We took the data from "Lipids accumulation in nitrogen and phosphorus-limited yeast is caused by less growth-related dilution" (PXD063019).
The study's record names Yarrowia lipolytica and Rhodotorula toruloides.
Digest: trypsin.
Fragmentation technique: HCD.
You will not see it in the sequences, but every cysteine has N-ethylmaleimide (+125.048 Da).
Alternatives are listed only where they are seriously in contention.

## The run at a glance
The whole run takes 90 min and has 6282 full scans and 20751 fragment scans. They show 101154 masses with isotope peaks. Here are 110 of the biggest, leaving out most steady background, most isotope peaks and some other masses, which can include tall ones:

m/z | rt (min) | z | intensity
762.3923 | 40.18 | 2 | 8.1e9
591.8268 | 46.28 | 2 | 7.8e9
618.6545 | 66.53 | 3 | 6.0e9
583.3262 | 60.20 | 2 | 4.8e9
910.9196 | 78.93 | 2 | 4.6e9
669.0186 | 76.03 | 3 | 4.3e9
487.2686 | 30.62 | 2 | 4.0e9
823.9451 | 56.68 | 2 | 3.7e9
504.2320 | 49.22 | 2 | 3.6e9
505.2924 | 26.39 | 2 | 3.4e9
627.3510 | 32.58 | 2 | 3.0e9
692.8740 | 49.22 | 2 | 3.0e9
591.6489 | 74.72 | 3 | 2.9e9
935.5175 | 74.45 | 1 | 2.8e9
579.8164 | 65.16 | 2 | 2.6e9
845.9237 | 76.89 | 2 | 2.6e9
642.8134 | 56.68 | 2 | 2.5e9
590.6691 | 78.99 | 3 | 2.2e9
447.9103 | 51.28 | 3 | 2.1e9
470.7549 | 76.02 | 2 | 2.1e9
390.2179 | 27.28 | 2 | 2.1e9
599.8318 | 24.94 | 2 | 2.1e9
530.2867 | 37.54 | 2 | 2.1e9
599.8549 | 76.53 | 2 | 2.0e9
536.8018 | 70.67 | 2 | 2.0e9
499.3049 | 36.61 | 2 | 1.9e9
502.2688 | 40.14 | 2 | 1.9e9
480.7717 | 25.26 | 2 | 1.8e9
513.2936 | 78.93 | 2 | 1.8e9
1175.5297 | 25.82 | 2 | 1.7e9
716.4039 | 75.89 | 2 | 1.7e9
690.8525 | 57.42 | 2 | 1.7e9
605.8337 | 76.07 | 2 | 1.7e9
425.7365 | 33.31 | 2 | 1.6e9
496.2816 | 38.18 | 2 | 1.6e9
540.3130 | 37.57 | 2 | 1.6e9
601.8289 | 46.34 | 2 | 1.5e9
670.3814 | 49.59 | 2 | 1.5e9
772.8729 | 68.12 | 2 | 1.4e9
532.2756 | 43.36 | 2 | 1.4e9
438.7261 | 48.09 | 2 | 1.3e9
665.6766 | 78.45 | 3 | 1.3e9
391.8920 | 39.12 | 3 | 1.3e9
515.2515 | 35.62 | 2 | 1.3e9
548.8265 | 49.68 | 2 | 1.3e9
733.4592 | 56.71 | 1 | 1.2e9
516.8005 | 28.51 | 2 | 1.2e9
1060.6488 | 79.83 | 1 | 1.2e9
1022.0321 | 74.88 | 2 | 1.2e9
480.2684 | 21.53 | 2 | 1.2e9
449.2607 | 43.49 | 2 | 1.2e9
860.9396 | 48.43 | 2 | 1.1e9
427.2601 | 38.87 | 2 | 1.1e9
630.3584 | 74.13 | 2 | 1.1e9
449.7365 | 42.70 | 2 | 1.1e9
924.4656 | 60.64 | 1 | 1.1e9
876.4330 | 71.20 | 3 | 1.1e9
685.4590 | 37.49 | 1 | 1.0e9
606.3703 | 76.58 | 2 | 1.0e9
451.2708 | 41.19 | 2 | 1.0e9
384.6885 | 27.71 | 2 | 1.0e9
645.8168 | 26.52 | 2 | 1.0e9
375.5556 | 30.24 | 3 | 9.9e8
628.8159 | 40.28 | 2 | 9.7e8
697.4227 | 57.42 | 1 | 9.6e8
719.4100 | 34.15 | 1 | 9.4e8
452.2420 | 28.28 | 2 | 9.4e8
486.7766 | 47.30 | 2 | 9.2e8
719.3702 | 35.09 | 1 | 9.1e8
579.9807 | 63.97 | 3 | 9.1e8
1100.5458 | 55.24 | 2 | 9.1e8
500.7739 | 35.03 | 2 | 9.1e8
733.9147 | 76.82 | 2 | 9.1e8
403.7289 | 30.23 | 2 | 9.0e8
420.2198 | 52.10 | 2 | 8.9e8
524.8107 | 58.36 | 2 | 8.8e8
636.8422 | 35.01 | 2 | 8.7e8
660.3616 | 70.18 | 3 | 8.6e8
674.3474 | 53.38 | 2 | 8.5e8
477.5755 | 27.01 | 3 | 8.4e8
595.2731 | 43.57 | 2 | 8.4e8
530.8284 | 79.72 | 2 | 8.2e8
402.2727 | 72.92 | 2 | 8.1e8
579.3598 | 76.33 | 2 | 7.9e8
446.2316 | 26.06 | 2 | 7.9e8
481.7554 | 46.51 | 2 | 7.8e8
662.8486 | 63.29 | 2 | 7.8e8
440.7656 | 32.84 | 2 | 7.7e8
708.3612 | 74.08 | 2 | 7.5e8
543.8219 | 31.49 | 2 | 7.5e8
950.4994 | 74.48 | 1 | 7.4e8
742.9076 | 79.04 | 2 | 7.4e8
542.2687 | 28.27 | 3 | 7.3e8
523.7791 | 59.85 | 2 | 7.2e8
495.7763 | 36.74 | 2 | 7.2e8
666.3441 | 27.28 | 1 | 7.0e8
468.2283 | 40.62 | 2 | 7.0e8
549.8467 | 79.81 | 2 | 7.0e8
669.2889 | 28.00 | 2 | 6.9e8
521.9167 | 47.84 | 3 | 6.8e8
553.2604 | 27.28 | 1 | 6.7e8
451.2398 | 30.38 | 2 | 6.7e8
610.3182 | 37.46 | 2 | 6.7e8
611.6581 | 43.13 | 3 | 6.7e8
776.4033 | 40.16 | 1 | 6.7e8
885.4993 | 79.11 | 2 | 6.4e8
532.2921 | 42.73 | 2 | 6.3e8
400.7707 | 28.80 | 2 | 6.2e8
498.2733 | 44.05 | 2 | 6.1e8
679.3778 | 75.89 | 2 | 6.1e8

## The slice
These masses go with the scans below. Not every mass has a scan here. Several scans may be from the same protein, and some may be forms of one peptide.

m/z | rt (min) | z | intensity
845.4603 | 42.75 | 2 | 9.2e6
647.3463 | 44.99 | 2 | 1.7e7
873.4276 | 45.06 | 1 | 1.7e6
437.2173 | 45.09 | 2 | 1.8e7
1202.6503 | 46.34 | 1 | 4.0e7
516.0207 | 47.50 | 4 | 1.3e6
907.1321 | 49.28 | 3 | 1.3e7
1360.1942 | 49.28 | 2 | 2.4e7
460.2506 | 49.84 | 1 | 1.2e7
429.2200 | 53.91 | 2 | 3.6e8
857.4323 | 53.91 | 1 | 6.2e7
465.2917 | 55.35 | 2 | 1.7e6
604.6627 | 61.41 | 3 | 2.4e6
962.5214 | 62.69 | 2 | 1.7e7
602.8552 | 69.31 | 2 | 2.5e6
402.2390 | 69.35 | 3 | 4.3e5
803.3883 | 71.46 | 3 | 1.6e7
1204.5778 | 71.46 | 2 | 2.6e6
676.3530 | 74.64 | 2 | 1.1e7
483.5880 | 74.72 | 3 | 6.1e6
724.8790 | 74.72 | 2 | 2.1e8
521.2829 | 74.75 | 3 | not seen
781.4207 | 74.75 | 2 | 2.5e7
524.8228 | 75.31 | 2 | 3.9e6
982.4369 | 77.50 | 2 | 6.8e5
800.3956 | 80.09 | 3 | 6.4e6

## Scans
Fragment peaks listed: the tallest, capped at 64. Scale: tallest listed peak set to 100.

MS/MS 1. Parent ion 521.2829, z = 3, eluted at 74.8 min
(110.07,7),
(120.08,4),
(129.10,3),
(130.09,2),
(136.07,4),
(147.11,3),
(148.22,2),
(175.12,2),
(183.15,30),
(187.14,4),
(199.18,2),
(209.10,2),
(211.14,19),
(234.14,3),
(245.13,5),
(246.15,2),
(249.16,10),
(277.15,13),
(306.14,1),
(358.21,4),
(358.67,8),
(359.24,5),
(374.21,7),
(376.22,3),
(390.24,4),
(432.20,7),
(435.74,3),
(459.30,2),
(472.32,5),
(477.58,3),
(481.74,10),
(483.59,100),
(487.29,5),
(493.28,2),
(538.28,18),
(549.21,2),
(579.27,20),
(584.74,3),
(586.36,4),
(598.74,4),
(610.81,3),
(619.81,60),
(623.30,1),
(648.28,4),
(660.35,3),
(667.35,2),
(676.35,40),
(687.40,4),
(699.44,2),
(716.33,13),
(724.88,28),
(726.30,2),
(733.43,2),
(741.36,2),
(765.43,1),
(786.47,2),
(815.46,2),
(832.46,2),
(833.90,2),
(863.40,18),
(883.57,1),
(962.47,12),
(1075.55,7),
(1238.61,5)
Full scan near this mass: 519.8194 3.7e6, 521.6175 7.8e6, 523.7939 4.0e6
Sequences that fit:
1. LPIYLVFHGGSGSSK (0.99)
Assignments: y(1)+ 147.11, y(2)+ 234.14, y(7)+ 579.27, y(8)+ 716.33, y(8)++ 358.67, y(9)+ 863.40, y(9)++ 432.20, y(10)+ 962.47, y(10)++ 481.74, y(11)+ 1075.55, y(11)++ 538.28, y(12)+ 1238.61, y(12)++ 619.81, y(13)++ 676.35, y(14)++ 724.88, y(14)+++ 483.59, b(2)+ 211.14, b(4)+ 487.29, b(6)+ 699.44, y(1)-H2O+ 129.10, y(1)-NH3+ 130.09, y(12)-H2O++ 610.81, y(13)-H2O++ 667.35, a(2)+ 183.15, a(4)+ 459.30, internal IY-CO 249.16, internal IY 277.15, internal PIY 374.21, internal YLV 376.22, internal IYL 390.24, internal PIYLV 586.36, internal PIYLVF 733.43, immonium H 110.07, immonium F 120.08, immonium Y 136.07

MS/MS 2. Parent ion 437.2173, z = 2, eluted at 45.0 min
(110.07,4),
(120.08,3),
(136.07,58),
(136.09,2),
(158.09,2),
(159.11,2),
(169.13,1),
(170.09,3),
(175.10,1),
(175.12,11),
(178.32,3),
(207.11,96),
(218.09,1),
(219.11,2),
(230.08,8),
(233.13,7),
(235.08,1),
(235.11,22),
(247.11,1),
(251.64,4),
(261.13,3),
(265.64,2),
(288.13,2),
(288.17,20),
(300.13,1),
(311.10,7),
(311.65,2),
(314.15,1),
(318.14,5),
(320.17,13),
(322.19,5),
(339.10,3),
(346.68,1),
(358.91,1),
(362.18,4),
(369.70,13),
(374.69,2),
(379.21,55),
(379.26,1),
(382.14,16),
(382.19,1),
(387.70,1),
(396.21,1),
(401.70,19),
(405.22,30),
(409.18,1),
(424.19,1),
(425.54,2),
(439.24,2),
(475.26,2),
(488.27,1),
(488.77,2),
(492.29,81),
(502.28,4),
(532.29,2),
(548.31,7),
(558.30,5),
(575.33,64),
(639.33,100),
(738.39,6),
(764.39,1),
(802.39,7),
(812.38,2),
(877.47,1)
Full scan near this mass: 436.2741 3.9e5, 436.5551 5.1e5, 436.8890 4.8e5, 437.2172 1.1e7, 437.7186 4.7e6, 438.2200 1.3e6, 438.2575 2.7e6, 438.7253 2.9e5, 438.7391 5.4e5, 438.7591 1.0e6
Sequences that fit:
1. AYM[Oxidation]IGFR (0.99)
Assignments: y(1)+ 175.12, y(2)+ 322.19, y(3)+ 379.21, y(4)+ 492.29, y(5)+ 639.33, y(5)++ 320.17, y(6)+ 802.39, y(6)++ 401.70, b(2)+ 235.11, b(3)+ 382.14, y(1)-NH3+ 158.09, y(3)-NH3+ 362.18, y(4)-NH3+ 475.26, y(5)-CH4SO+ 575.33, y(5)-CH4SO++ 288.17, y(5)-NH3++ 311.65, y(6)-CH4SO+ 738.39, y(6)-CH4SO++ 369.70, b(3)-CH4SO+ 318.14, a(2)+ 207.11, precursor-CH4SO++ 405.22, internal M[Oxidation]I-CO 233.13, internal M[Oxidation]I 261.13, internal YM[Oxidation] 311.10, internal YM[Oxidation]I 424.19, immonium F 120.08, immonium Y 136.07

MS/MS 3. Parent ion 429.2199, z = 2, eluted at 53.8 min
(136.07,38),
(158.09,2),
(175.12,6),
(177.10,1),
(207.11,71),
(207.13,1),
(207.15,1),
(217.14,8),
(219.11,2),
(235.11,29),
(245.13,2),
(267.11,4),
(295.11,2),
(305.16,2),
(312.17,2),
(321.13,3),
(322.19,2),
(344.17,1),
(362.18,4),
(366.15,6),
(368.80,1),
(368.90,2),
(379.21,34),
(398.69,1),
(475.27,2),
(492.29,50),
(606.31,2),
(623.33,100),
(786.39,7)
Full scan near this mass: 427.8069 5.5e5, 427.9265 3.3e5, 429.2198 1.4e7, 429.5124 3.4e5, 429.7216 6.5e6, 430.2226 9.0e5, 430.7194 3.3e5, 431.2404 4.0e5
Relative to scan 2, this peptide measures about 15.99 Da lighter. Recurring here: scan 2's b(2)+, y(1)+, y(2)+, y(3)+ and y(4)+. Shifted by that mass, divided by the ion's charge: that scan's b(3)+ to 366.15, y(5)+ to 623.33, y(5)++ to 312.17, y(6)+ to 786.39.
Sequences that fit:
1. AYMIGFR (0.99)
Assignments: y(1)+ 175.12, y(2)+ 322.19, y(3)+ 379.21, y(4)+ 492.29, y(5)+ 623.33, y(5)++ 312.17, y(6)+ 786.39, b(2)+ 235.11, b(3)+ 366.15, y(1)-NH3+ 158.09, y(2)-NH3+ 305.16, y(3)-NH3+ 362.18, y(4)-NH3+ 475.27, y(5)-NH3+ 606.31, a(2)+ 207.11, internal MI-CO 217.14, internal MI 245.13, internal YM-CO 267.11, internal YM 295.11, immonium Y 136.07

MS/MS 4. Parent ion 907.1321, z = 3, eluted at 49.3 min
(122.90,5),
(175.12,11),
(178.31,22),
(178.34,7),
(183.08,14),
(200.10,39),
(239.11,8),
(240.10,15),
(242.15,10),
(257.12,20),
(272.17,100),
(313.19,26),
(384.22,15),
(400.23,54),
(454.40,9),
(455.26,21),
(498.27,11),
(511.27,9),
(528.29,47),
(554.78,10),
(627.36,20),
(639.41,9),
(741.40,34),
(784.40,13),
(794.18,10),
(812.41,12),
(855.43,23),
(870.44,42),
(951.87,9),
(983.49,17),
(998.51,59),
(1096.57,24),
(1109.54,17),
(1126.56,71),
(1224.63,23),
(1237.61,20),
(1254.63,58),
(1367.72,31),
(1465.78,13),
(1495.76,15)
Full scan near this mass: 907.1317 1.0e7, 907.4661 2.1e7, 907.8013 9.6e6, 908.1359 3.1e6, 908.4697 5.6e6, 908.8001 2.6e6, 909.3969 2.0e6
Sequences that fit:
1. AQLAASQNAQLQQLQQQENVQQPR (0.99)
Assignments: y(1)+ 175.12, y(2)+ 272.17, y(3)+ 400.23, y(4)+ 528.29, y(5)+ 627.36, y(6)+ 741.40, y(7)+ 870.44, y(8)+ 998.51, y(9)+ 1126.56, y(10)+ 1254.63, y(11)+ 1367.72, y(12)+ 1495.76, y(13)++ 812.41, b(2)+ 200.10, b(3)+ 313.19, b(4)+ 384.22, b(5)+ 455.26, b(8)+ 784.40, b(9)+ 855.43, b(10)+ 983.49, b(11)+ 1096.57, b(12)+ 1224.63, b(14)+ 1465.78, y(4)-NH3+ 511.27, y(9)-NH3+ 1109.54, y(9)-H2O++ 554.78, y(10)-NH3+ 1237.61, b(2)-NH3+ 183.08, internal QL 242.15, internal QQ 257.12, internal QLQQ 498.27

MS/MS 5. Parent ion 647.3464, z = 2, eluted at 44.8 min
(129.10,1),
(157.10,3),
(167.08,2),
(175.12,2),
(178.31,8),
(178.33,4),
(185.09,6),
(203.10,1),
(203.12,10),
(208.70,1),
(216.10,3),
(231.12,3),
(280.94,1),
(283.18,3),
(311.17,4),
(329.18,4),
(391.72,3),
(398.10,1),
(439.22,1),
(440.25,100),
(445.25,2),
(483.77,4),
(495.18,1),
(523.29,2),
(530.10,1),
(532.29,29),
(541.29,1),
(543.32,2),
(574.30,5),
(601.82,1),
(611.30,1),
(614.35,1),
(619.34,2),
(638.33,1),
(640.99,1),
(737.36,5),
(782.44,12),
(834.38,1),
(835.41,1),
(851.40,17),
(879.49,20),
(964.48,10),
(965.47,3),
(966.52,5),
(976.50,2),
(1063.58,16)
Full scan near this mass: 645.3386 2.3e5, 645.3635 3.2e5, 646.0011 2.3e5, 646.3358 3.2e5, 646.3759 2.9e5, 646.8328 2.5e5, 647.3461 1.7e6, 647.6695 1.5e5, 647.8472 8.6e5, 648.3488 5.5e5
Sequences that fit:
1. MVPSPPAAPEAVK (0.99)
Assignments: y(5)+ 543.32, y(6)+ 614.35, y(8)+ 782.44, y(8)++ 391.72, y(9)+ 879.49, y(9)++ 440.25, y(10)+ 966.52, y(10)++ 483.77, y(11)+ 1063.58, y(11)++ 532.29, b(2)+ 231.12, y(1)-H2O+ 129.10, y(11)-H2O++ 523.29, a(2)+ 203.12, internal PS-CO 157.10, internal PS-H2O 167.08, internal PS 185.09

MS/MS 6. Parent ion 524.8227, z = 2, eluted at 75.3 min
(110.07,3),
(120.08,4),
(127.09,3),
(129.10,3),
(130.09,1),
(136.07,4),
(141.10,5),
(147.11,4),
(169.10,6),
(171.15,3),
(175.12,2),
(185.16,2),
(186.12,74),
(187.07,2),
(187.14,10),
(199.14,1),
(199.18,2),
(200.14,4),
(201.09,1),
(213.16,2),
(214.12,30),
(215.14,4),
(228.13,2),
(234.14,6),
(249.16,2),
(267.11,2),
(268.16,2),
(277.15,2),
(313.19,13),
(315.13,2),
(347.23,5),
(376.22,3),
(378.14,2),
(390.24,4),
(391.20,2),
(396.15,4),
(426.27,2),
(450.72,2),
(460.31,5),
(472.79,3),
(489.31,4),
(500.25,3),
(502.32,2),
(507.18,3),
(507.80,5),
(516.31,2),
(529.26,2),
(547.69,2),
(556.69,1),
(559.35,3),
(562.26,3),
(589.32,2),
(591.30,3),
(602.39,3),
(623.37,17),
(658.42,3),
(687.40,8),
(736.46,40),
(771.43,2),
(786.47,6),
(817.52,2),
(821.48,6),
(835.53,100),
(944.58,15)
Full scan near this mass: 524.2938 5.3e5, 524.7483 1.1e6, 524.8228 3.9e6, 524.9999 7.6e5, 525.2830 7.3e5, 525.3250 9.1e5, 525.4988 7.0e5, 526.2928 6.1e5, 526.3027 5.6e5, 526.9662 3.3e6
Sequences that fit:
1. NVVLYLLSK (0.99)
Assignments: y(1)+ 147.11, y(2)+ 234.14, y(3)+ 347.23, y(4)+ 460.31, y(5)+ 623.37, y(6)+ 736.46, y(7)+ 835.53, b(2)+ 214.12, b(3)+ 313.19, b(4)+ 426.27, b(5)+ 589.32, y(1)-H2O+ 129.10, y(1)-NH3+ 130.09, y(7)-H2O+ 817.52, a(2)+ 186.12, precursor-NH3++ 516.31, internal VV-CO 171.15, internal VL-CO 185.16, internal VV 199.14, internal VL 213.16, internal LY-CO 249.16, internal LY 277.15, internal VLY 376.22, internal LYL 390.24, internal VLYL 489.31, immonium Y 136.07

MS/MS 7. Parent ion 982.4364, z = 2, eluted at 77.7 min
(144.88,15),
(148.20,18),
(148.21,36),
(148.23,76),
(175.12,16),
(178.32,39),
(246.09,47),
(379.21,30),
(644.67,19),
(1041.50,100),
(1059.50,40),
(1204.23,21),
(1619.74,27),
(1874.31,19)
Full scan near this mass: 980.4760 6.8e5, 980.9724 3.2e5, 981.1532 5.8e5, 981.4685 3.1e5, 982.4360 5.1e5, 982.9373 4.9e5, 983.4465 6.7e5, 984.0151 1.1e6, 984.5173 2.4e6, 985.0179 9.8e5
Sequences that fit:
1. MNVDTDTQWAYM[Oxidation]IGFR (0.90)
Assignments: y(1)+ 175.12, y(3)+ 379.21, y(8)+ 1059.50, b(2)+ 246.09

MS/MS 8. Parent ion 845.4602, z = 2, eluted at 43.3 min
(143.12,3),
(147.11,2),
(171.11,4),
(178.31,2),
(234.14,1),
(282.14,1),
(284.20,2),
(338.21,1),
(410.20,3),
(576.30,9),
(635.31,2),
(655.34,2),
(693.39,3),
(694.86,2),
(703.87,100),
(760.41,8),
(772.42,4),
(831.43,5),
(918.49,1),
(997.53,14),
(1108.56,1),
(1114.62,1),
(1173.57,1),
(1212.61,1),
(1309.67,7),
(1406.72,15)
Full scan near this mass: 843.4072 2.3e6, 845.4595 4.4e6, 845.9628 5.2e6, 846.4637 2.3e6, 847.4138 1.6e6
Sequences that fit:
1. AVLPPSQPQPVPSSASK (0.99)
Assignments: y(1)+ 147.11, y(2)+ 234.14, y(6)+ 576.30, y(8)+ 772.42, y(10)+ 997.53, y(12)+ 1212.61, y(13)+ 1309.67, y(13)++ 655.34, y(14)+ 1406.72, y(14)++ 703.87, y(15)++ 760.41, b(2)+ 171.11, b(3)+ 284.20, b(7)+ 693.39, b(9)+ 918.49, b(11)+ 1114.62, y(11)-NH3+ 1108.56, y(14)-H2O++ 694.86, a(2)+ 143.12, internal PPS 282.14, internal PPSQ 410.20, internal PPSQPQ 635.31

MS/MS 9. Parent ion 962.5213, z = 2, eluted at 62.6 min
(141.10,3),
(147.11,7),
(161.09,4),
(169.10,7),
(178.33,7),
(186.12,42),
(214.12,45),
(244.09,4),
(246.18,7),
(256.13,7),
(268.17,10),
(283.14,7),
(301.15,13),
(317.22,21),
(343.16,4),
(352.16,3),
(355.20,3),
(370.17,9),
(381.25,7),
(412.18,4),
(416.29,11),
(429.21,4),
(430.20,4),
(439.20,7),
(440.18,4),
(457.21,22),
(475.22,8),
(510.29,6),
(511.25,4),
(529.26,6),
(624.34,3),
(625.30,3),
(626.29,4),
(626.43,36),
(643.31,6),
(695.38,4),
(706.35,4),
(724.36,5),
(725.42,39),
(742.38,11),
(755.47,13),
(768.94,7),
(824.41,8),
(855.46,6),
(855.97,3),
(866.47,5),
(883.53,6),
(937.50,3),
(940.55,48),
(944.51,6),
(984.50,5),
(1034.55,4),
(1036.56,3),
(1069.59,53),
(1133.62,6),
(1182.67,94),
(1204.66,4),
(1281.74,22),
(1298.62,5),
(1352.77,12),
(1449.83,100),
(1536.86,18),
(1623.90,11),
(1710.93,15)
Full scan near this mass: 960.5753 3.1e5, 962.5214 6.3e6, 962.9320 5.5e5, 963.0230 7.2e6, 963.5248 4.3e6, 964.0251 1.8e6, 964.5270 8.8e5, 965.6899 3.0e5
Sequences that fit:
1. NVSSSPAVLEGQEPIVAVK (0.99)
Assignments: y(1)+ 147.11, y(2)+ 246.18, y(3)+ 317.22, y(4)+ 416.29, y(6)+ 626.43, y(7)+ 755.47, y(8)+ 883.53, y(9)+ 940.55, y(10)+ 1069.59, y(11)+ 1182.67, y(12)+ 1281.74, y(13)+ 1352.77, y(14)+ 1449.83, y(14)++ 725.42, y(15)+ 1536.86, y(15)++ 768.94, y(16)+ 1623.90, y(17)+ 1710.93, y(17)++ 855.97, b(2)+ 214.12, b(3)+ 301.15, b(5)+ 475.22, b(7)+ 643.31, b(8)+ 742.38, b(9)+ 855.46, b(10)+ 984.50, b(13)+ 1298.62, b(3)-H2O+ 283.14, b(4)-H2O+ 370.17, b(5)-H2O+ 457.21, b(7)-H2O+ 625.30, b(8)-H2O+ 724.36, a(2)+ 186.12, internal PA-CO 141.10, internal PA 169.10, internal SPA 256.13, internal PAV 268.17, internal SSPA 343.16, internal SPAV 355.20, internal PAVL 381.25, internal GQEP 412.18, internal PAVLE 510.29

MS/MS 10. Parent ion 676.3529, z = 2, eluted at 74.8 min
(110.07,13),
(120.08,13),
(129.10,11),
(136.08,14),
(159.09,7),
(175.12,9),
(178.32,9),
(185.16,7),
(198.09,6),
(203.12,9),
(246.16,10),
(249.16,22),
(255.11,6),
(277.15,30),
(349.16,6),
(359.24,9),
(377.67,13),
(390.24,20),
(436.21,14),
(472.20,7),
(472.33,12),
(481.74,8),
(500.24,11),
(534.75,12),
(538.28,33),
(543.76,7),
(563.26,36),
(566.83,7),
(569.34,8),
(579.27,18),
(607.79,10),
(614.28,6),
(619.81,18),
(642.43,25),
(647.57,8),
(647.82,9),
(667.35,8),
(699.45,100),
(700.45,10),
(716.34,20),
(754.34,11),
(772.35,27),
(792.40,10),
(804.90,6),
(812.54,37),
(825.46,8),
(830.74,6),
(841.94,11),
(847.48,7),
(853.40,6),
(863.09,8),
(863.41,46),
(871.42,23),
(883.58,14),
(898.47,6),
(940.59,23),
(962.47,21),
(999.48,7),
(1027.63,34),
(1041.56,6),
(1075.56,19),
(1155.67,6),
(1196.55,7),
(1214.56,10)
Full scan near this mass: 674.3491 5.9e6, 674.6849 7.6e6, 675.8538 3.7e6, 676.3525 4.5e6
Compared with scan 1, the neutral mass is about 210.14 Da lighter. The peaks in common include scan 1's y(7)+, y(8)+, y(9)+, y(10)+, y(10)++, y(11)+, y(11)++ and y(12)++. Moved by the same mass: scan 1's b(4)+ to 277.15 (b(2)+ here).
Sequences that fit:
1. IYLVFHGGSGSSK (0.99)
Assignments: y(7)+ 579.27, y(8)+ 716.34, y(9)+ 863.41, y(10)+ 962.47, y(10)++ 481.74, y(11)+ 1075.56, y(11)++ 538.28, y(12)++ 619.81, b(2)+ 277.15, b(3)+ 390.24, y(1)-H2O+ 129.10, a(2)+ 249.16, precursor-H2O++ 667.35, immonium H 110.07, immonium F 120.08, immonium Y 136.08

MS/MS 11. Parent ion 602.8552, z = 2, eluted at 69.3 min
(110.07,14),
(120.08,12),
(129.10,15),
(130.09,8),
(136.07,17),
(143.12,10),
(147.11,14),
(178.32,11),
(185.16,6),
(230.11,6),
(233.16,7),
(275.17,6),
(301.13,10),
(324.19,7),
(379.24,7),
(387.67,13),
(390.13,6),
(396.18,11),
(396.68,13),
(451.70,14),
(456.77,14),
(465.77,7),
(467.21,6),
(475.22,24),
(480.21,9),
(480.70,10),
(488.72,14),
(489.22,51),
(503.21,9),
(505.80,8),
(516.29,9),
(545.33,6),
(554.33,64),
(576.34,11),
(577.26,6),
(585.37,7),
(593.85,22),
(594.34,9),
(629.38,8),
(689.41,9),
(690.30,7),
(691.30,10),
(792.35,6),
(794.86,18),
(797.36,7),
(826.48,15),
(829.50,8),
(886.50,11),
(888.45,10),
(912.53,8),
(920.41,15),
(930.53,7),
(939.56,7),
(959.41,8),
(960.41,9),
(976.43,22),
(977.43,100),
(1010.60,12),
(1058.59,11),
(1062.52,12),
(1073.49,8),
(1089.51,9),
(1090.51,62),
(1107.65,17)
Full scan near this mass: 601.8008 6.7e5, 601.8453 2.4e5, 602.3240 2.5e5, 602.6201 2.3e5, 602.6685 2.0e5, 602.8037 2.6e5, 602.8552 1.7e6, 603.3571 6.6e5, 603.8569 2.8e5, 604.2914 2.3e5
Sequences that fit:
1. PPALHISLTQK (0.99)
Assignments: y(1)+ 147.11, y(2)+ 275.17, y(5)+ 576.34, y(6)+ 689.41, y(7)+ 826.48, y(8)+ 939.56, y(9)+ 1010.60, y(9)++ 505.80, y(10)+ 1107.65, y(10)++ 554.33, b(4)+ 379.24, b(5)+ 516.29, b(6)+ 629.38, b(8)+ 829.50, b(9)+ 930.53, b(9)++ 465.77, b(10)+ 1058.59, y(1)-H2O+ 129.10, y(1)-NH3+ 130.09, y(10)-H2O++ 545.33, b(9)-H2O+ 912.53, b(9)-H2O++ 456.77, precursor-H2O++ 593.85, precursor-NH3++ 594.34, immonium H 110.07

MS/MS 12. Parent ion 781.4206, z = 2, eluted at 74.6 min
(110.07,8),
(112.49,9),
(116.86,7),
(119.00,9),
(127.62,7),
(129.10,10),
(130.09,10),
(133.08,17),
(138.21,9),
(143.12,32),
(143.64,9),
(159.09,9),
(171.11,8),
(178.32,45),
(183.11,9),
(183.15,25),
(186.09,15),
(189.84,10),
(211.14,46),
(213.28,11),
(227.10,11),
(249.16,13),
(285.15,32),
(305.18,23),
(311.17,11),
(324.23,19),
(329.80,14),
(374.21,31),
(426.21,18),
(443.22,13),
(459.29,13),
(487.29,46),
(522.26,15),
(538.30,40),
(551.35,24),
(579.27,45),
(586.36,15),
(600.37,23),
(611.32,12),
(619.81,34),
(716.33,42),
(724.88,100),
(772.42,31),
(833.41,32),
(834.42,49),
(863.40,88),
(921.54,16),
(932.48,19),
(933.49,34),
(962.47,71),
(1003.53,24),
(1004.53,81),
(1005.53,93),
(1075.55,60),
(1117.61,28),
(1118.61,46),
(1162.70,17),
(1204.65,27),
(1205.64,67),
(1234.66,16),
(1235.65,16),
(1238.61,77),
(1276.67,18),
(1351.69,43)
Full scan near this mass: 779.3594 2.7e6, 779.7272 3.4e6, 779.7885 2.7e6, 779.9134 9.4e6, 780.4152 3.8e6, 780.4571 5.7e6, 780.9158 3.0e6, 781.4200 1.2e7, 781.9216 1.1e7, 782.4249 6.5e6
The same neutral mass as scan 1, at another charge and at about the same time. Shared peaks include scan 1's y(7)+, y(8)+, y(9)+, y(10)+, y(11)+, y(12)+, y(12)++ and y(14)++.
Sequences that fit:
1. LPIYLVFHGGSGSSK (0.99)
Assignments: y(6)+ 522.26, y(7)+ 579.27, y(8)+ 716.33, y(9)+ 863.40, y(10)+ 962.47, y(11)+ 1075.55, y(12)+ 1238.61, y(12)++ 619.81, y(13)+ 1351.69, y(14)++ 724.88, b(2)+ 211.14, b(3)+ 324.23, b(4)+ 487.29, b(5)+ 600.37, y(1)-H2O+ 129.10, y(1)-NH3+ 130.09, a(2)+ 183.15, a(4)+ 459.29, precursor-H2O++ 772.42, internal PIY 374.21, internal PIYLV 586.36, immonium H 110.07

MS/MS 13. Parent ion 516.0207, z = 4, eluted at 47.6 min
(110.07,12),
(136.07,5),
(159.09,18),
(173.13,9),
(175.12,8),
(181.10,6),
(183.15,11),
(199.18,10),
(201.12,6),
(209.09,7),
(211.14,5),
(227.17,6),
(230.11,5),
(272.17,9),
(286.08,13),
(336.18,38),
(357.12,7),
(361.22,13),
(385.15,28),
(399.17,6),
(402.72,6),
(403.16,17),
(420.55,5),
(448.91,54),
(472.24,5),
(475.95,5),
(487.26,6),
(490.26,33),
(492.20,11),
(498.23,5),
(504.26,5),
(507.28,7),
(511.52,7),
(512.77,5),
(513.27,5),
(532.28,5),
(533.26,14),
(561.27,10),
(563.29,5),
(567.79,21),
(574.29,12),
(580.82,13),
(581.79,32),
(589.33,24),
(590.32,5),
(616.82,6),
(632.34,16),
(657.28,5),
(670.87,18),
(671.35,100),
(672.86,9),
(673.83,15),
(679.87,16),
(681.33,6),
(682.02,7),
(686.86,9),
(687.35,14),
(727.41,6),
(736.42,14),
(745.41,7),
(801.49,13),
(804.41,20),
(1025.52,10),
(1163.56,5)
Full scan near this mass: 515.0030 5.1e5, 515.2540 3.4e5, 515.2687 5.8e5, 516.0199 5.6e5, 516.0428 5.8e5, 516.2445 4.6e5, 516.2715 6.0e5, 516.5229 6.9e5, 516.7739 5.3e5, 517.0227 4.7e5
Sequences that fit:
1. QPLQYHLYHPLPSTNPR (0.90)
Assignments: y(1)+ 175.12, y(2)+ 272.17, y(4)+ 487.26, y(5)+ 574.29, y(6)+ 671.35, y(6)++ 336.18, y(13)+++ 532.28, b(2)-NH3+ 209.09, b(8)-H2O+ 1025.52, b(9)-NH3+ 1163.56, b(9)-H2O++ 581.79, b(11)-H2O++ 686.86, b(11)-NH3++ 687.35, precursor-H2O++++ 511.52, immonium H 110.07, immonium Y 136.07
Looks chimeric with: GCIVGSDVR, 2+, precursor 515.75. Ions: b(2)+ 286.08, b(3)+ 399.17, b(4)+ 498.23, y(5)+ 533.26, y(6)+ 632.34, y(7)+ 745.41

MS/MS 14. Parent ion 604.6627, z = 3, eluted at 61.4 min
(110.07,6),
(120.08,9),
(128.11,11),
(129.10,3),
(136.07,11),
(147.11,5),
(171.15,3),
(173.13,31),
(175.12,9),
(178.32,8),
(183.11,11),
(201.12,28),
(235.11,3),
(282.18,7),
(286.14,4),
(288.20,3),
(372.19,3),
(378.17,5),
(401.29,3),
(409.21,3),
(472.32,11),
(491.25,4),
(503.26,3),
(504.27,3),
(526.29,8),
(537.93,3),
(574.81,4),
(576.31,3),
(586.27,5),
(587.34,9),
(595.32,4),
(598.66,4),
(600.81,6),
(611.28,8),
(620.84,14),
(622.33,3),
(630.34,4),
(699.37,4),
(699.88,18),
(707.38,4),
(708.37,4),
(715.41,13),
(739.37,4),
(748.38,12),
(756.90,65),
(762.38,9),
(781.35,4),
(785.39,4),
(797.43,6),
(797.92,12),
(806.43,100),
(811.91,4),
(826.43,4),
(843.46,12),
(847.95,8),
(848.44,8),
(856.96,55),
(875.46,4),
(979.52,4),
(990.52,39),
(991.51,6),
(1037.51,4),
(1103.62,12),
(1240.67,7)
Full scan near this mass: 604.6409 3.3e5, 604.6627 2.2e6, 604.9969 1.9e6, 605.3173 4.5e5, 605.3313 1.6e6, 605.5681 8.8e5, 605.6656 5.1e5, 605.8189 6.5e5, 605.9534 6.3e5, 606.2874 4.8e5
Sequences that fit:
1. VTVNGTHLFQQDAILR (0.99)
Assignments: y(1)+ 175.12, y(2)+ 288.20, y(3)+ 401.29, y(4)+ 472.32, y(5)+ 587.34, y(6)+ 715.41, y(7)+ 843.46, y(8)+ 990.52, y(9)+ 1103.62, y(10)+ 1240.67, y(10)++ 620.84, y(12)++ 699.88, y(13)++ 756.90, y(14)++ 806.43, y(15)++ 856.96, b(2)+ 201.12, y(7)-NH3+ 826.43, y(13)-NH3++ 748.38, y(14)-H2O++ 797.43, y(14)-NH3++ 797.92, y(15)-H2O++ 847.95, y(15)-NH3++ 848.44, b(2)-H2O+ 183.11, b(3)-H2O+ 282.18, a(2)+ 173.13, precursor-H2O+++ 598.66, internal TVNG 372.19, immonium H 110.07, immonium F 120.08

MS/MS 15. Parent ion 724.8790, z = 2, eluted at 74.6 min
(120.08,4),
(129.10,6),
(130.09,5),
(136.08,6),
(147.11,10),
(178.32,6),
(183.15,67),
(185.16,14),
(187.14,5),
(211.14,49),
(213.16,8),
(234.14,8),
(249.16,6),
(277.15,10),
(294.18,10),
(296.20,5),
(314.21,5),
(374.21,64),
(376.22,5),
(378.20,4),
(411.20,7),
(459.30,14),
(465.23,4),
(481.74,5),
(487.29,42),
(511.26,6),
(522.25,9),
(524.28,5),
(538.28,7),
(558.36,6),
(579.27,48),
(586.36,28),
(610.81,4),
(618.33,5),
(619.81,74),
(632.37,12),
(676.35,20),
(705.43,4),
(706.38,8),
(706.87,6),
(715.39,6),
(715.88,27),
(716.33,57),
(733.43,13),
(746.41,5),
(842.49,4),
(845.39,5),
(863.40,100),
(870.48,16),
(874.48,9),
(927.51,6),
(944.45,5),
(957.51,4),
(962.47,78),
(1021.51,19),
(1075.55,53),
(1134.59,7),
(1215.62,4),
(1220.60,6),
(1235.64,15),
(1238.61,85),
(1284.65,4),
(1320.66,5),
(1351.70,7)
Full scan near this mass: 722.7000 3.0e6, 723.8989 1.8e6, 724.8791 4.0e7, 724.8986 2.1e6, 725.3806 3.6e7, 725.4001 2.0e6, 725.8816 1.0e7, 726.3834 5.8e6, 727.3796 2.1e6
Relative to scan 10, this peptide measures about 97.05 Da heavier. The peaks in common include scan 10's y(7)+, y(8)+, y(9)+, y(10)+, y(10)++, y(11)+, y(11)++ and y(12)++. Moved by the same mass: that scan's b(2)+ to 374.21 (b(3)+ here), b(3)+ to 487.29 (b(4)+ here).
Sequences that fit:
1. PIYLVFHGGSGSSK (0.99)
Assignments: y(1)+ 147.11, y(2)+ 234.14, y(4)+ 378.20, y(5)+ 465.23, y(6)+ 522.25, y(7)+ 579.27, y(8)+ 716.33, y(9)+ 863.40, y(10)+ 962.47, y(10)++ 481.74, y(11)+ 1075.55, y(11)++ 538.28, y(12)+ 1238.61, y(12)++ 619.81, y(13)+ 1351.70, y(13)++ 676.35, b(2)+ 211.14, b(3)+ 374.21, b(4)+ 487.29, b(5)+ 586.36, b(6)+ 733.43, b(7)+ 870.48, b(8)+ 927.51, b(12)+ 1215.62, y(1)-H2O+ 129.10, y(1)-NH3+ 130.09, y(9)-H2O+ 845.39, y(10)-H2O+ 944.45, y(12)-H2O+ 1220.60, y(12)-H2O++ 610.81, b(13)-H2O+ 1284.65, a(2)+ 183.15, a(4)+ 459.30, a(5)+ 558.36, a(6)+ 705.43, a(7)+ 842.49, precursor-H2O++ 715.88, internal LV-CO 185.16, internal LV 213.16, internal IY-CO 249.16, internal IY 277.15, internal YLV 376.22, immonium F 120.08, immonium Y 136.08

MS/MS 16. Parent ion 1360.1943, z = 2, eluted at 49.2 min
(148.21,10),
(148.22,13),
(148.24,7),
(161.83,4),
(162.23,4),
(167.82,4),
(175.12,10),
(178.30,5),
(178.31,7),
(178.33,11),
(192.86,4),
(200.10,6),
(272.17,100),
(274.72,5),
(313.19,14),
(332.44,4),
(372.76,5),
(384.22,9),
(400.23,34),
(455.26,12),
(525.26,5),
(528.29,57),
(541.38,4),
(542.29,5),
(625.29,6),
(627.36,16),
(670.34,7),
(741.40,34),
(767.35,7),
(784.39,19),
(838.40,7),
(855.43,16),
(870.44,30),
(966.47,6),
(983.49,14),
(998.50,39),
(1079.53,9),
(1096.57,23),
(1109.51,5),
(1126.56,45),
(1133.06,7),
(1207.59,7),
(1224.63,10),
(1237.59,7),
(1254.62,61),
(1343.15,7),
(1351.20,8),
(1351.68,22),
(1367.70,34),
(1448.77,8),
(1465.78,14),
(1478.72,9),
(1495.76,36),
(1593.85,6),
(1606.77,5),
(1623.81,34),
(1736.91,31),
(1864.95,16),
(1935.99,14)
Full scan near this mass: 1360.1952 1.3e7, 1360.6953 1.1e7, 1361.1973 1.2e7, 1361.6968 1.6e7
Same neutral mass as scan 4, in a different charge state and at about the same time. The peaks in common include scan 4's y(5)+, y(6)+, y(7)+, y(8)+, y(9)+, y(10)+, y(11)+ and y(12)+.
Sequences that fit:
1. AQLAASQNAQLQQLQQQENVQQPR (0.99)
Assignments: y(1)+ 175.12, y(2)+ 272.17, y(3)+ 400.23, y(4)+ 528.29, y(5)+ 627.36, y(6)+ 741.40, y(7)+ 870.44, y(8)+ 998.50, y(9)+ 1126.56, y(10)+ 1254.62, y(11)+ 1367.70, y(12)+ 1495.76, y(13)+ 1623.81, y(14)+ 1736.91, y(15)+ 1864.95, y(16)+ 1935.99, y(19)++ 1133.06, b(2)+ 200.10, b(3)+ 313.19, b(4)+ 384.22, b(5)+ 455.26, b(6)+ 542.29, b(7)+ 670.34, b(8)+ 784.39, b(9)+ 855.43, b(10)+ 983.49, b(11)+ 1096.57, b(12)+ 1224.63, b(14)+ 1465.78, y(10)-NH3+ 1237.59, y(12)-NH3+ 1478.72, b(6)-NH3+ 525.26, b(9)-NH3+ 838.40, b(10)-NH3+ 966.47, b(12)-NH3+ 1207.59, precursor-H2O++ 1351.20, precursor-NH3++ 1351.68

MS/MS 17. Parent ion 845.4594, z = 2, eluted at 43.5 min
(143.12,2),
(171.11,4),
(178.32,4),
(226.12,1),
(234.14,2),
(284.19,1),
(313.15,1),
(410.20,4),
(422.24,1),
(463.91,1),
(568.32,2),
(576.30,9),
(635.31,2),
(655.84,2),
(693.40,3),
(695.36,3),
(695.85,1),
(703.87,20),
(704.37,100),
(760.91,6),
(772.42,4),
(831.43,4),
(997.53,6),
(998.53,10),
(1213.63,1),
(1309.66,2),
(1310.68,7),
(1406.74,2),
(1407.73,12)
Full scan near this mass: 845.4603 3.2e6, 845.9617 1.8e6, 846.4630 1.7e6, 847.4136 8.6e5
The same precursor as scan 8 and at about the same time. Shared peaks include scan 8's b(7)+, y(2)+, y(6)+, y(8)+, y(10)+, y(13)+, y(14)+ and y(14)++.
Sequences that fit:
1. AVLPPSQPQPVPSSASK (0.90)
Assignments: y(2)+ 234.14, y(6)+ 576.30, y(8)+ 772.42, y(10)+ 997.53, y(13)+ 1309.66, y(14)+ 1406.74, y(14)++ 703.87, b(2)+ 171.11, b(3)+ 284.19, b(7)+ 693.40, y(14)-NH3++ 695.36, b(10)-NH3+ 998.53, a(2)+ 143.12, internal PSQ 313.15, internal PPSQ 410.20, internal PQPV 422.24, internal PPSQPQ 635.31

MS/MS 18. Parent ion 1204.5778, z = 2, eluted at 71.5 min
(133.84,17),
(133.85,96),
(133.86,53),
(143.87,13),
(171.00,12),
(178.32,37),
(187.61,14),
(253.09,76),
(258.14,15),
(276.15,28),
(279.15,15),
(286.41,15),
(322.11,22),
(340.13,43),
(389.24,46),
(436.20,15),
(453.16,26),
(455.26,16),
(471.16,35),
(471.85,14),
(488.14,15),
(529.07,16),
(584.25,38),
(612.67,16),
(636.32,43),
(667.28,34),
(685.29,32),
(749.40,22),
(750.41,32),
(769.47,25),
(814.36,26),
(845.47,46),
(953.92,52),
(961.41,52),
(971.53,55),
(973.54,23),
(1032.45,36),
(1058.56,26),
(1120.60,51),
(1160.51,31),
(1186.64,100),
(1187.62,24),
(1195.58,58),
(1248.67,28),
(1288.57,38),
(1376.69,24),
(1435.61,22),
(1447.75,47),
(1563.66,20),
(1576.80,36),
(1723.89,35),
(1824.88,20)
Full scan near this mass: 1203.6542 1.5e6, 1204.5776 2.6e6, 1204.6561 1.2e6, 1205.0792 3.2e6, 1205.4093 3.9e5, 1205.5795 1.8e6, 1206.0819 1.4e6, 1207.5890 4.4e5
Sequences that fit:
1. DHSMLTFEAQQFQGTNAIIEK (0.99)
Assignments: y(2)+ 276.15, y(3)+ 389.24, y(8)+ 845.47, y(9)+ 973.54, y(10)+ 1120.60, y(11)+ 1248.67, y(13)+ 1447.75, y(14)+ 1576.80, y(15)+ 1723.89, y(16)+ 1824.88, b(2)+ 253.09, b(3)+ 340.13, b(4)+ 471.16, b(5)+ 584.25, b(6)+ 685.29, b(8)+ 961.41, b(9)+ 1032.45, b(10)+ 1160.51, b(11)+ 1288.57, b(12)+ 1435.61, b(13)+ 1563.66, b(17)++ 953.92, y(2)-H2O+ 258.14, b(3)-H2O+ 322.11, b(4)-H2O+ 453.16, b(6)-H2O+ 667.28, b(7)-H2O+ 814.36, precursor-H2O++ 1195.58

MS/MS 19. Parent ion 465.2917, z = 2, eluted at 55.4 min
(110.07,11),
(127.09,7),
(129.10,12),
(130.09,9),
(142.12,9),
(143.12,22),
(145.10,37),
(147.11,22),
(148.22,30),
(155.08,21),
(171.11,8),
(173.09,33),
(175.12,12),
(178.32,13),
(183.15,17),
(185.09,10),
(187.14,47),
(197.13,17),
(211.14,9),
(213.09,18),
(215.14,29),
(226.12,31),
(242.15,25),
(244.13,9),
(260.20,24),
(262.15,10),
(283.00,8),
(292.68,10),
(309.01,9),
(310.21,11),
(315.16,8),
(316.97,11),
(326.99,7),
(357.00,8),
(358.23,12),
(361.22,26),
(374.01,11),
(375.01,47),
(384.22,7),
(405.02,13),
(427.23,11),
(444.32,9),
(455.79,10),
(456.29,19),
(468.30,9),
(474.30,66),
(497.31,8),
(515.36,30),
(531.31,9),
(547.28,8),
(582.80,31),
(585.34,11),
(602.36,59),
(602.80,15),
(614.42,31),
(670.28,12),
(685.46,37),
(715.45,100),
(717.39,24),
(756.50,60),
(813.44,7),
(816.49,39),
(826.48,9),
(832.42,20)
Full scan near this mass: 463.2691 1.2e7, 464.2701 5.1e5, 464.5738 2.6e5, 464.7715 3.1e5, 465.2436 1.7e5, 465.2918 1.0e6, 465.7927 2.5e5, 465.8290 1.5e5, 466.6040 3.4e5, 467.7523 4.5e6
Sequences that fit:
1. LTLQIVSR (0.99)
Assignments: y(1)+ 175.12, y(2)+ 262.15, y(3)+ 361.22, y(4)+ 474.30, y(5)+ 602.36, y(6)+ 715.45, y(6)++ 358.23, y(7)+ 816.49, b(2)+ 215.14, b(4)+ 456.29, y(5)-NH3+ 585.34, y(5)-H2O++ 292.68, b(2)-H2O+ 197.13, b(3)-H2O+ 310.21, a(2)+ 187.14
Looks chimeric with: ATAAVAALLK, 2+, precursor 464.79. Ions: y(1)+ 147.11, b(2)+ 173.09, b(3)+ 244.13, y(2)+ 260.20, b(4)+ 315.16, y(4)+ 444.32, y(5)+ 515.36, y(6)+ 614.42, y(7)+ 685.46, y(8)+ 756.50

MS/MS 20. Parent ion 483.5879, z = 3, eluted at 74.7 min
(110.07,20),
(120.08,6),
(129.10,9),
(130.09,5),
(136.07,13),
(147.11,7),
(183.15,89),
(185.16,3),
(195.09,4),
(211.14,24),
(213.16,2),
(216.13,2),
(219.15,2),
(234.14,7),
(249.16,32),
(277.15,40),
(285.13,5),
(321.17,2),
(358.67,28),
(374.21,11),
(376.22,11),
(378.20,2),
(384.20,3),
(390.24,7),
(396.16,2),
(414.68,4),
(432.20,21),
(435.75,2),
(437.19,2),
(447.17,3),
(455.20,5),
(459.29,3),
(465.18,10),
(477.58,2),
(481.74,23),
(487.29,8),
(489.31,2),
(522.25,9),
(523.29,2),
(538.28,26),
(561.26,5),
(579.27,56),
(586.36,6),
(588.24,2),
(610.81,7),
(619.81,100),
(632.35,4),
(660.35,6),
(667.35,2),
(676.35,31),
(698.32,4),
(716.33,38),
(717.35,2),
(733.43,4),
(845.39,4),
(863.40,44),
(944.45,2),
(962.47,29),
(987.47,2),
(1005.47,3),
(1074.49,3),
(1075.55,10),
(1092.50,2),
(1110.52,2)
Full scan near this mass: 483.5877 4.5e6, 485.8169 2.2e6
The same neutral mass as scan 15, at another charge and at about the same time. Recurring here: that scan's y(8)+, y(9)+, y(10)+, y(10)++, y(11)+, y(11)++, y(12)++ and y(13)++.
Sequences that fit:
1. PIYLVFHGGSGSSK (0.99)
Assignments: y(1)+ 147.11, y(2)+ 234.14, y(3)+ 321.17, y(4)+ 378.20, y(6)+ 522.25, y(7)+ 579.27, y(8)+ 716.33, y(8)++ 358.67, y(9)+ 863.40, y(9)++ 432.20, y(10)+ 962.47, y(10)++ 481.74, y(11)+ 1075.55, y(11)++ 538.28, y(12)++ 619.81, y(13)++ 676.35, b(2)+ 211.14, b(3)+ 374.21, b(4)+ 487.29, b(5)+ 586.36, b(6)+ 733.43, b(7)++ 435.75, y(1)-H2O+ 129.10, y(1)-NH3+ 130.09, y(2)-H2O+ 216.13, y(7)-H2O+ 561.26, y(8)-H2O+ 698.32, y(9)-H2O+ 845.39, y(10)-H2O+ 944.45, y(12)-H2O++ 610.81, y(13)-H2O++ 667.35, a(2)+ 183.15, a(4)+ 459.29, precursor-H2O+++ 477.58, internal LV-CO 185.16, internal HG 195.09, internal LV 213.16, internal IY-CO 249.16, internal IY 277.15, internal FH 285.13, internal YLV 376.22, internal VFH 384.20, internal IYL 390.24, internal IYLV 489.31, internal YLVF 523.29, immonium H 110.07, immonium F 120.08, immonium Y 136.07

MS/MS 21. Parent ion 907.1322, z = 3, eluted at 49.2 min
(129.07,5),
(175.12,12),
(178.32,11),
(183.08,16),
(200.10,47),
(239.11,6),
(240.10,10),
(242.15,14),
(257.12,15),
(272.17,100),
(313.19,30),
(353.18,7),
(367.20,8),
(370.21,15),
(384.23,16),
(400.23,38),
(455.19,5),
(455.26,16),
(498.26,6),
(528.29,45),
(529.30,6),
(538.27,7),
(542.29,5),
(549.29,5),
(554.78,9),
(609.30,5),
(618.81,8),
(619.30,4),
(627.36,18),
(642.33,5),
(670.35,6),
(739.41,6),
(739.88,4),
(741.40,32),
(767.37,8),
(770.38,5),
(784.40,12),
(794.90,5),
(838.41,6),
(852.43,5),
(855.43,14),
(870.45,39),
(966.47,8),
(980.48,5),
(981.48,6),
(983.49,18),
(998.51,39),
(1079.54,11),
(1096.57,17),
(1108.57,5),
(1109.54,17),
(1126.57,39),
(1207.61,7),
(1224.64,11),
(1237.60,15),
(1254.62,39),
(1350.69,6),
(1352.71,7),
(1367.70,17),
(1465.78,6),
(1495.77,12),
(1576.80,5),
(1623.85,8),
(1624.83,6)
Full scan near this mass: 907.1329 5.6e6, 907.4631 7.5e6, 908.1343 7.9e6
Same precursor as scan 4 and at about the same time. Recurring here: scan 4's y(5)+, y(6)+, y(7)+, y(8)+, y(9)+, y(10)+, y(11)+ and y(12)+.
Sequences that fit:
1. AQLAASQNAQLQQLQQQENVQQPR (0.99)
Assignments: y(1)+ 175.12, y(2)+ 272.17, y(3)+ 400.23, y(4)+ 528.29, y(5)+ 627.36, y(6)+ 741.40, y(7)+ 870.45, y(8)+ 998.51, y(9)+ 1126.57, y(10)+ 1254.62, y(11)+ 1367.70, y(12)+ 1495.77, y(13)+ 1623.85, b(2)+ 200.10, b(3)+ 313.19, b(4)+ 384.23, b(5)+ 455.26, b(6)+ 542.29, b(7)+ 670.35, b(8)+ 784.40, b(9)+ 855.43, b(10)+ 983.49, b(11)+ 1096.57, b(12)+ 1224.64, b(13)+ 1352.71, b(14)+ 1465.78, y(7)-H2O+ 852.43, y(8)-H2O+ 980.48, y(8)-NH3+ 981.48, y(9)-NH3+ 1109.54, y(9)-H2O++ 554.78, y(10)-NH3+ 1237.60, y(10)-H2O++ 618.81, y(10)-NH3++ 619.30, y(11)-NH3+ 1350.69, y(12)-NH3++ 739.88, b(2)-NH3+ 183.08, b(4)-NH3+ 367.20, b(8)-NH3+ 767.37, b(9)-NH3+ 838.41, b(10)-NH3+ 966.47, b(11)-NH3+ 1079.54, b(12)-NH3+ 1207.61, b(15)-NH3+ 1576.80, internal QL 242.15, internal QQ 257.12, internal QLQ 370.21

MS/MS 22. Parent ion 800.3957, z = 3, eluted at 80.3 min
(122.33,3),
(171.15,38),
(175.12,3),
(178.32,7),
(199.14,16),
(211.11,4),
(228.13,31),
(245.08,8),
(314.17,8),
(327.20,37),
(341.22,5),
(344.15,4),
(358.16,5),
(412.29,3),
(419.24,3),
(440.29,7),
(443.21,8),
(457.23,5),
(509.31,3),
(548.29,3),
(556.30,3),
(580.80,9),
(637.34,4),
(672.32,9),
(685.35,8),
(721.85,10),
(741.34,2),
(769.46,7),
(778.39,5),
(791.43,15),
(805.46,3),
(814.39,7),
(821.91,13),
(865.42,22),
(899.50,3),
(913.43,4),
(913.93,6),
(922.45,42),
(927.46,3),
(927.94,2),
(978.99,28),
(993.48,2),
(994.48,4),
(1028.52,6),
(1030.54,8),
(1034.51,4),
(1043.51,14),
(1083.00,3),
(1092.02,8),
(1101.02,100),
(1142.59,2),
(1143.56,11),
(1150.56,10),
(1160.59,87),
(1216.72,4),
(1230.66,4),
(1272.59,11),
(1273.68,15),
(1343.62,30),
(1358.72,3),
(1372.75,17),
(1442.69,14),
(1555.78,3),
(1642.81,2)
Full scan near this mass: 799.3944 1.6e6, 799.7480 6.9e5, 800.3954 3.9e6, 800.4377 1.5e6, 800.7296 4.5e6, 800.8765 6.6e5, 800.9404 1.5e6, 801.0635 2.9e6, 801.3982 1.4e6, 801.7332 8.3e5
Sequences that fit:
1. VVDELNSSLVAEDTLEHELMR (0.99)
Assignments: y(1)+ 175.12, y(3)+ 419.24, y(4)+ 548.29, y(5)+ 685.35, y(6)+ 814.39, y(7)+ 927.46, y(8)+ 1028.52, y(10)+ 1272.59, y(11)+ 1343.62, y(11)++ 672.32, y(12)+ 1442.69, y(12)++ 721.85, y(13)+ 1555.78, y(13)++ 778.39, y(14)+ 1642.81, y(14)++ 821.91, y(15)++ 865.42, y(16)++ 922.45, y(17)++ 978.99, y(18)++ 1043.51, y(19)++ 1101.02, y(20)++ 1150.56, b(2)+ 199.14, b(3)+ 314.17, b(4)+ 443.21, b(5)+ 556.30, y(16)-H2O++ 913.43, y(16)-NH3++ 913.93, y(18)-H2O++ 1034.51, y(19)-H2O++ 1092.02, a(2)+ 171.15, internal LN 228.13, internal DE 245.08, internal VDE 344.15, internal DEL 358.16, internal VDEL 457.23

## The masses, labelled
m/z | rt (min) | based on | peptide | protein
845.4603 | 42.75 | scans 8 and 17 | AVLPPSQPQPVPSSASK | BY PROTMAP: gi|647394383|emb|CDR35612.1| RHTO0S01e03246g1_1 [Rhodosporidium toruloides] (A0A0K3CQN2)
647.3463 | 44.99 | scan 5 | MVPSPPAAPEAVK | BY PROTMAP: gi|647394383|emb|CDR35612.1| RHTO0S01e03246g1_1 [Rhodosporidium toruloides] (A0A0K3CQN2)
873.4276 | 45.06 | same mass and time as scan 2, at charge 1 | AYM[Oxidation]IGFR | fructose-bisphosphate aldolase (A0A0K3CGG0)
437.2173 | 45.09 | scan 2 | AYM[Oxidation]IGFR | fructose-bisphosphate aldolase (A0A0K3CGG0)
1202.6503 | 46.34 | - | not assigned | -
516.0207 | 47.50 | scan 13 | QPLQYHLYHPLPSTNPR | PAN3
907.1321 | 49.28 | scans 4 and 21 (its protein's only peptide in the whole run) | AQLAASQNAQLQQLQQQENVQQPR | Uncharacterized protein (A0A0K3CMB3) (rests on one peptide)
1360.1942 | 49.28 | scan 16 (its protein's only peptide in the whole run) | AQLAASQNAQLQQLQQQENVQQPR | Uncharacterized protein (A0A0K3CMB3) (rests on one peptide)
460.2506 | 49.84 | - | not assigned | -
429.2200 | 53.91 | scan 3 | AYMIGFR | fructose-bisphosphate aldolase (A0A0K3CGG0)
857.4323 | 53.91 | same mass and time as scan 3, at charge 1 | AYMIGFR | fructose-bisphosphate aldolase (A0A0K3CGG0)
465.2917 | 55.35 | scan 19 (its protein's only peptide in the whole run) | LTLQIVSR | Conserved oligomeric Golgi complex subunit 2 (A0A2T0AJ28) (rests on one peptide)
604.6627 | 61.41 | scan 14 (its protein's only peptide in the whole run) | VTVNGTHLFQQDAILR | glutathione transferase (A0A0K3C9R2) (rests on one peptide)
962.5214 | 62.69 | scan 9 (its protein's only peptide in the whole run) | NVSSSPAVLEGQEPIVAVK | D-arabinitol 2-dehydrogenase (A0A2T0A1L0) (rests on one peptide)
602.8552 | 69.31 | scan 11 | PPALHISLTQK | PAN3
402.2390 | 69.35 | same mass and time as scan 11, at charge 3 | PPALHISLTQK | PAN3
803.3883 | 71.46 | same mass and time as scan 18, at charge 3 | DHSMLTFEAQQFQGTNAIIEK | Nuclear transport factor 2 (A0A061B070)
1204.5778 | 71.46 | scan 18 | DHSMLTFEAQQFQGTNAIIEK | Nuclear transport factor 2 (A0A061B070)
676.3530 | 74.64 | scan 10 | IYLVFHGGSGSSK | fructose-bisphosphate aldolase (A0A0K3CGG0)
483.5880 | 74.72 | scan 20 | PIYLVFHGGSGSSK | fructose-bisphosphate aldolase (A0A0K3CGG0)
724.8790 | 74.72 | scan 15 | PIYLVFHGGSGSSK | fructose-bisphosphate aldolase (A0A0K3CGG0)
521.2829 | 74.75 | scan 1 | LPIYLVFHGGSGSSK | fructose-bisphosphate aldolase (A0A0K3CGG0)
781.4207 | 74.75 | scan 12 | LPIYLVFHGGSGSSK | fructose-bisphosphate aldolase (A0A0K3CGG0)
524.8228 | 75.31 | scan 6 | NVVLYLLSK | PAN3
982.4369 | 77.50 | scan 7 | MNVDTDTQWAYM[Oxidation]IGFR | fructose-bisphosphate aldolase (A0A0K3CGG0)
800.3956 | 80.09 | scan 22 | VVDELNSSLVAEDTLEHELMR | PAN3

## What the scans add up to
- Scans 1, 2, 3, 7, 10, 12, 15 and 20: 5 peptides of fructose-bisphosphate aldolase (FGENESH: predicted gene_7.294, A0A0K3CGG0). These scans cover residues 604-618 and 632-647 of its 705 residues.
- Scans 5, 8 and 17: 2 peptides of BY PROTMAP: gi|647394383|emb|CDR35612.1| RHTO0S01e03246g1_1 [Rhodosporidium toruloides] (FGENESH: predicted gene_10.214, A0A0K3CQN2). These scans cover residues 207-223 and 499-511 of its 593 residues.
- Scans 6, 11, 13 and 22: 4 peptides of PAN2-PAN3 deadenylation complex subunit PAN3 (PAN3, A0A061BGX9). These scans cover residues 245-261, 283-293, 590-598 and 616-636 of its 746 residues.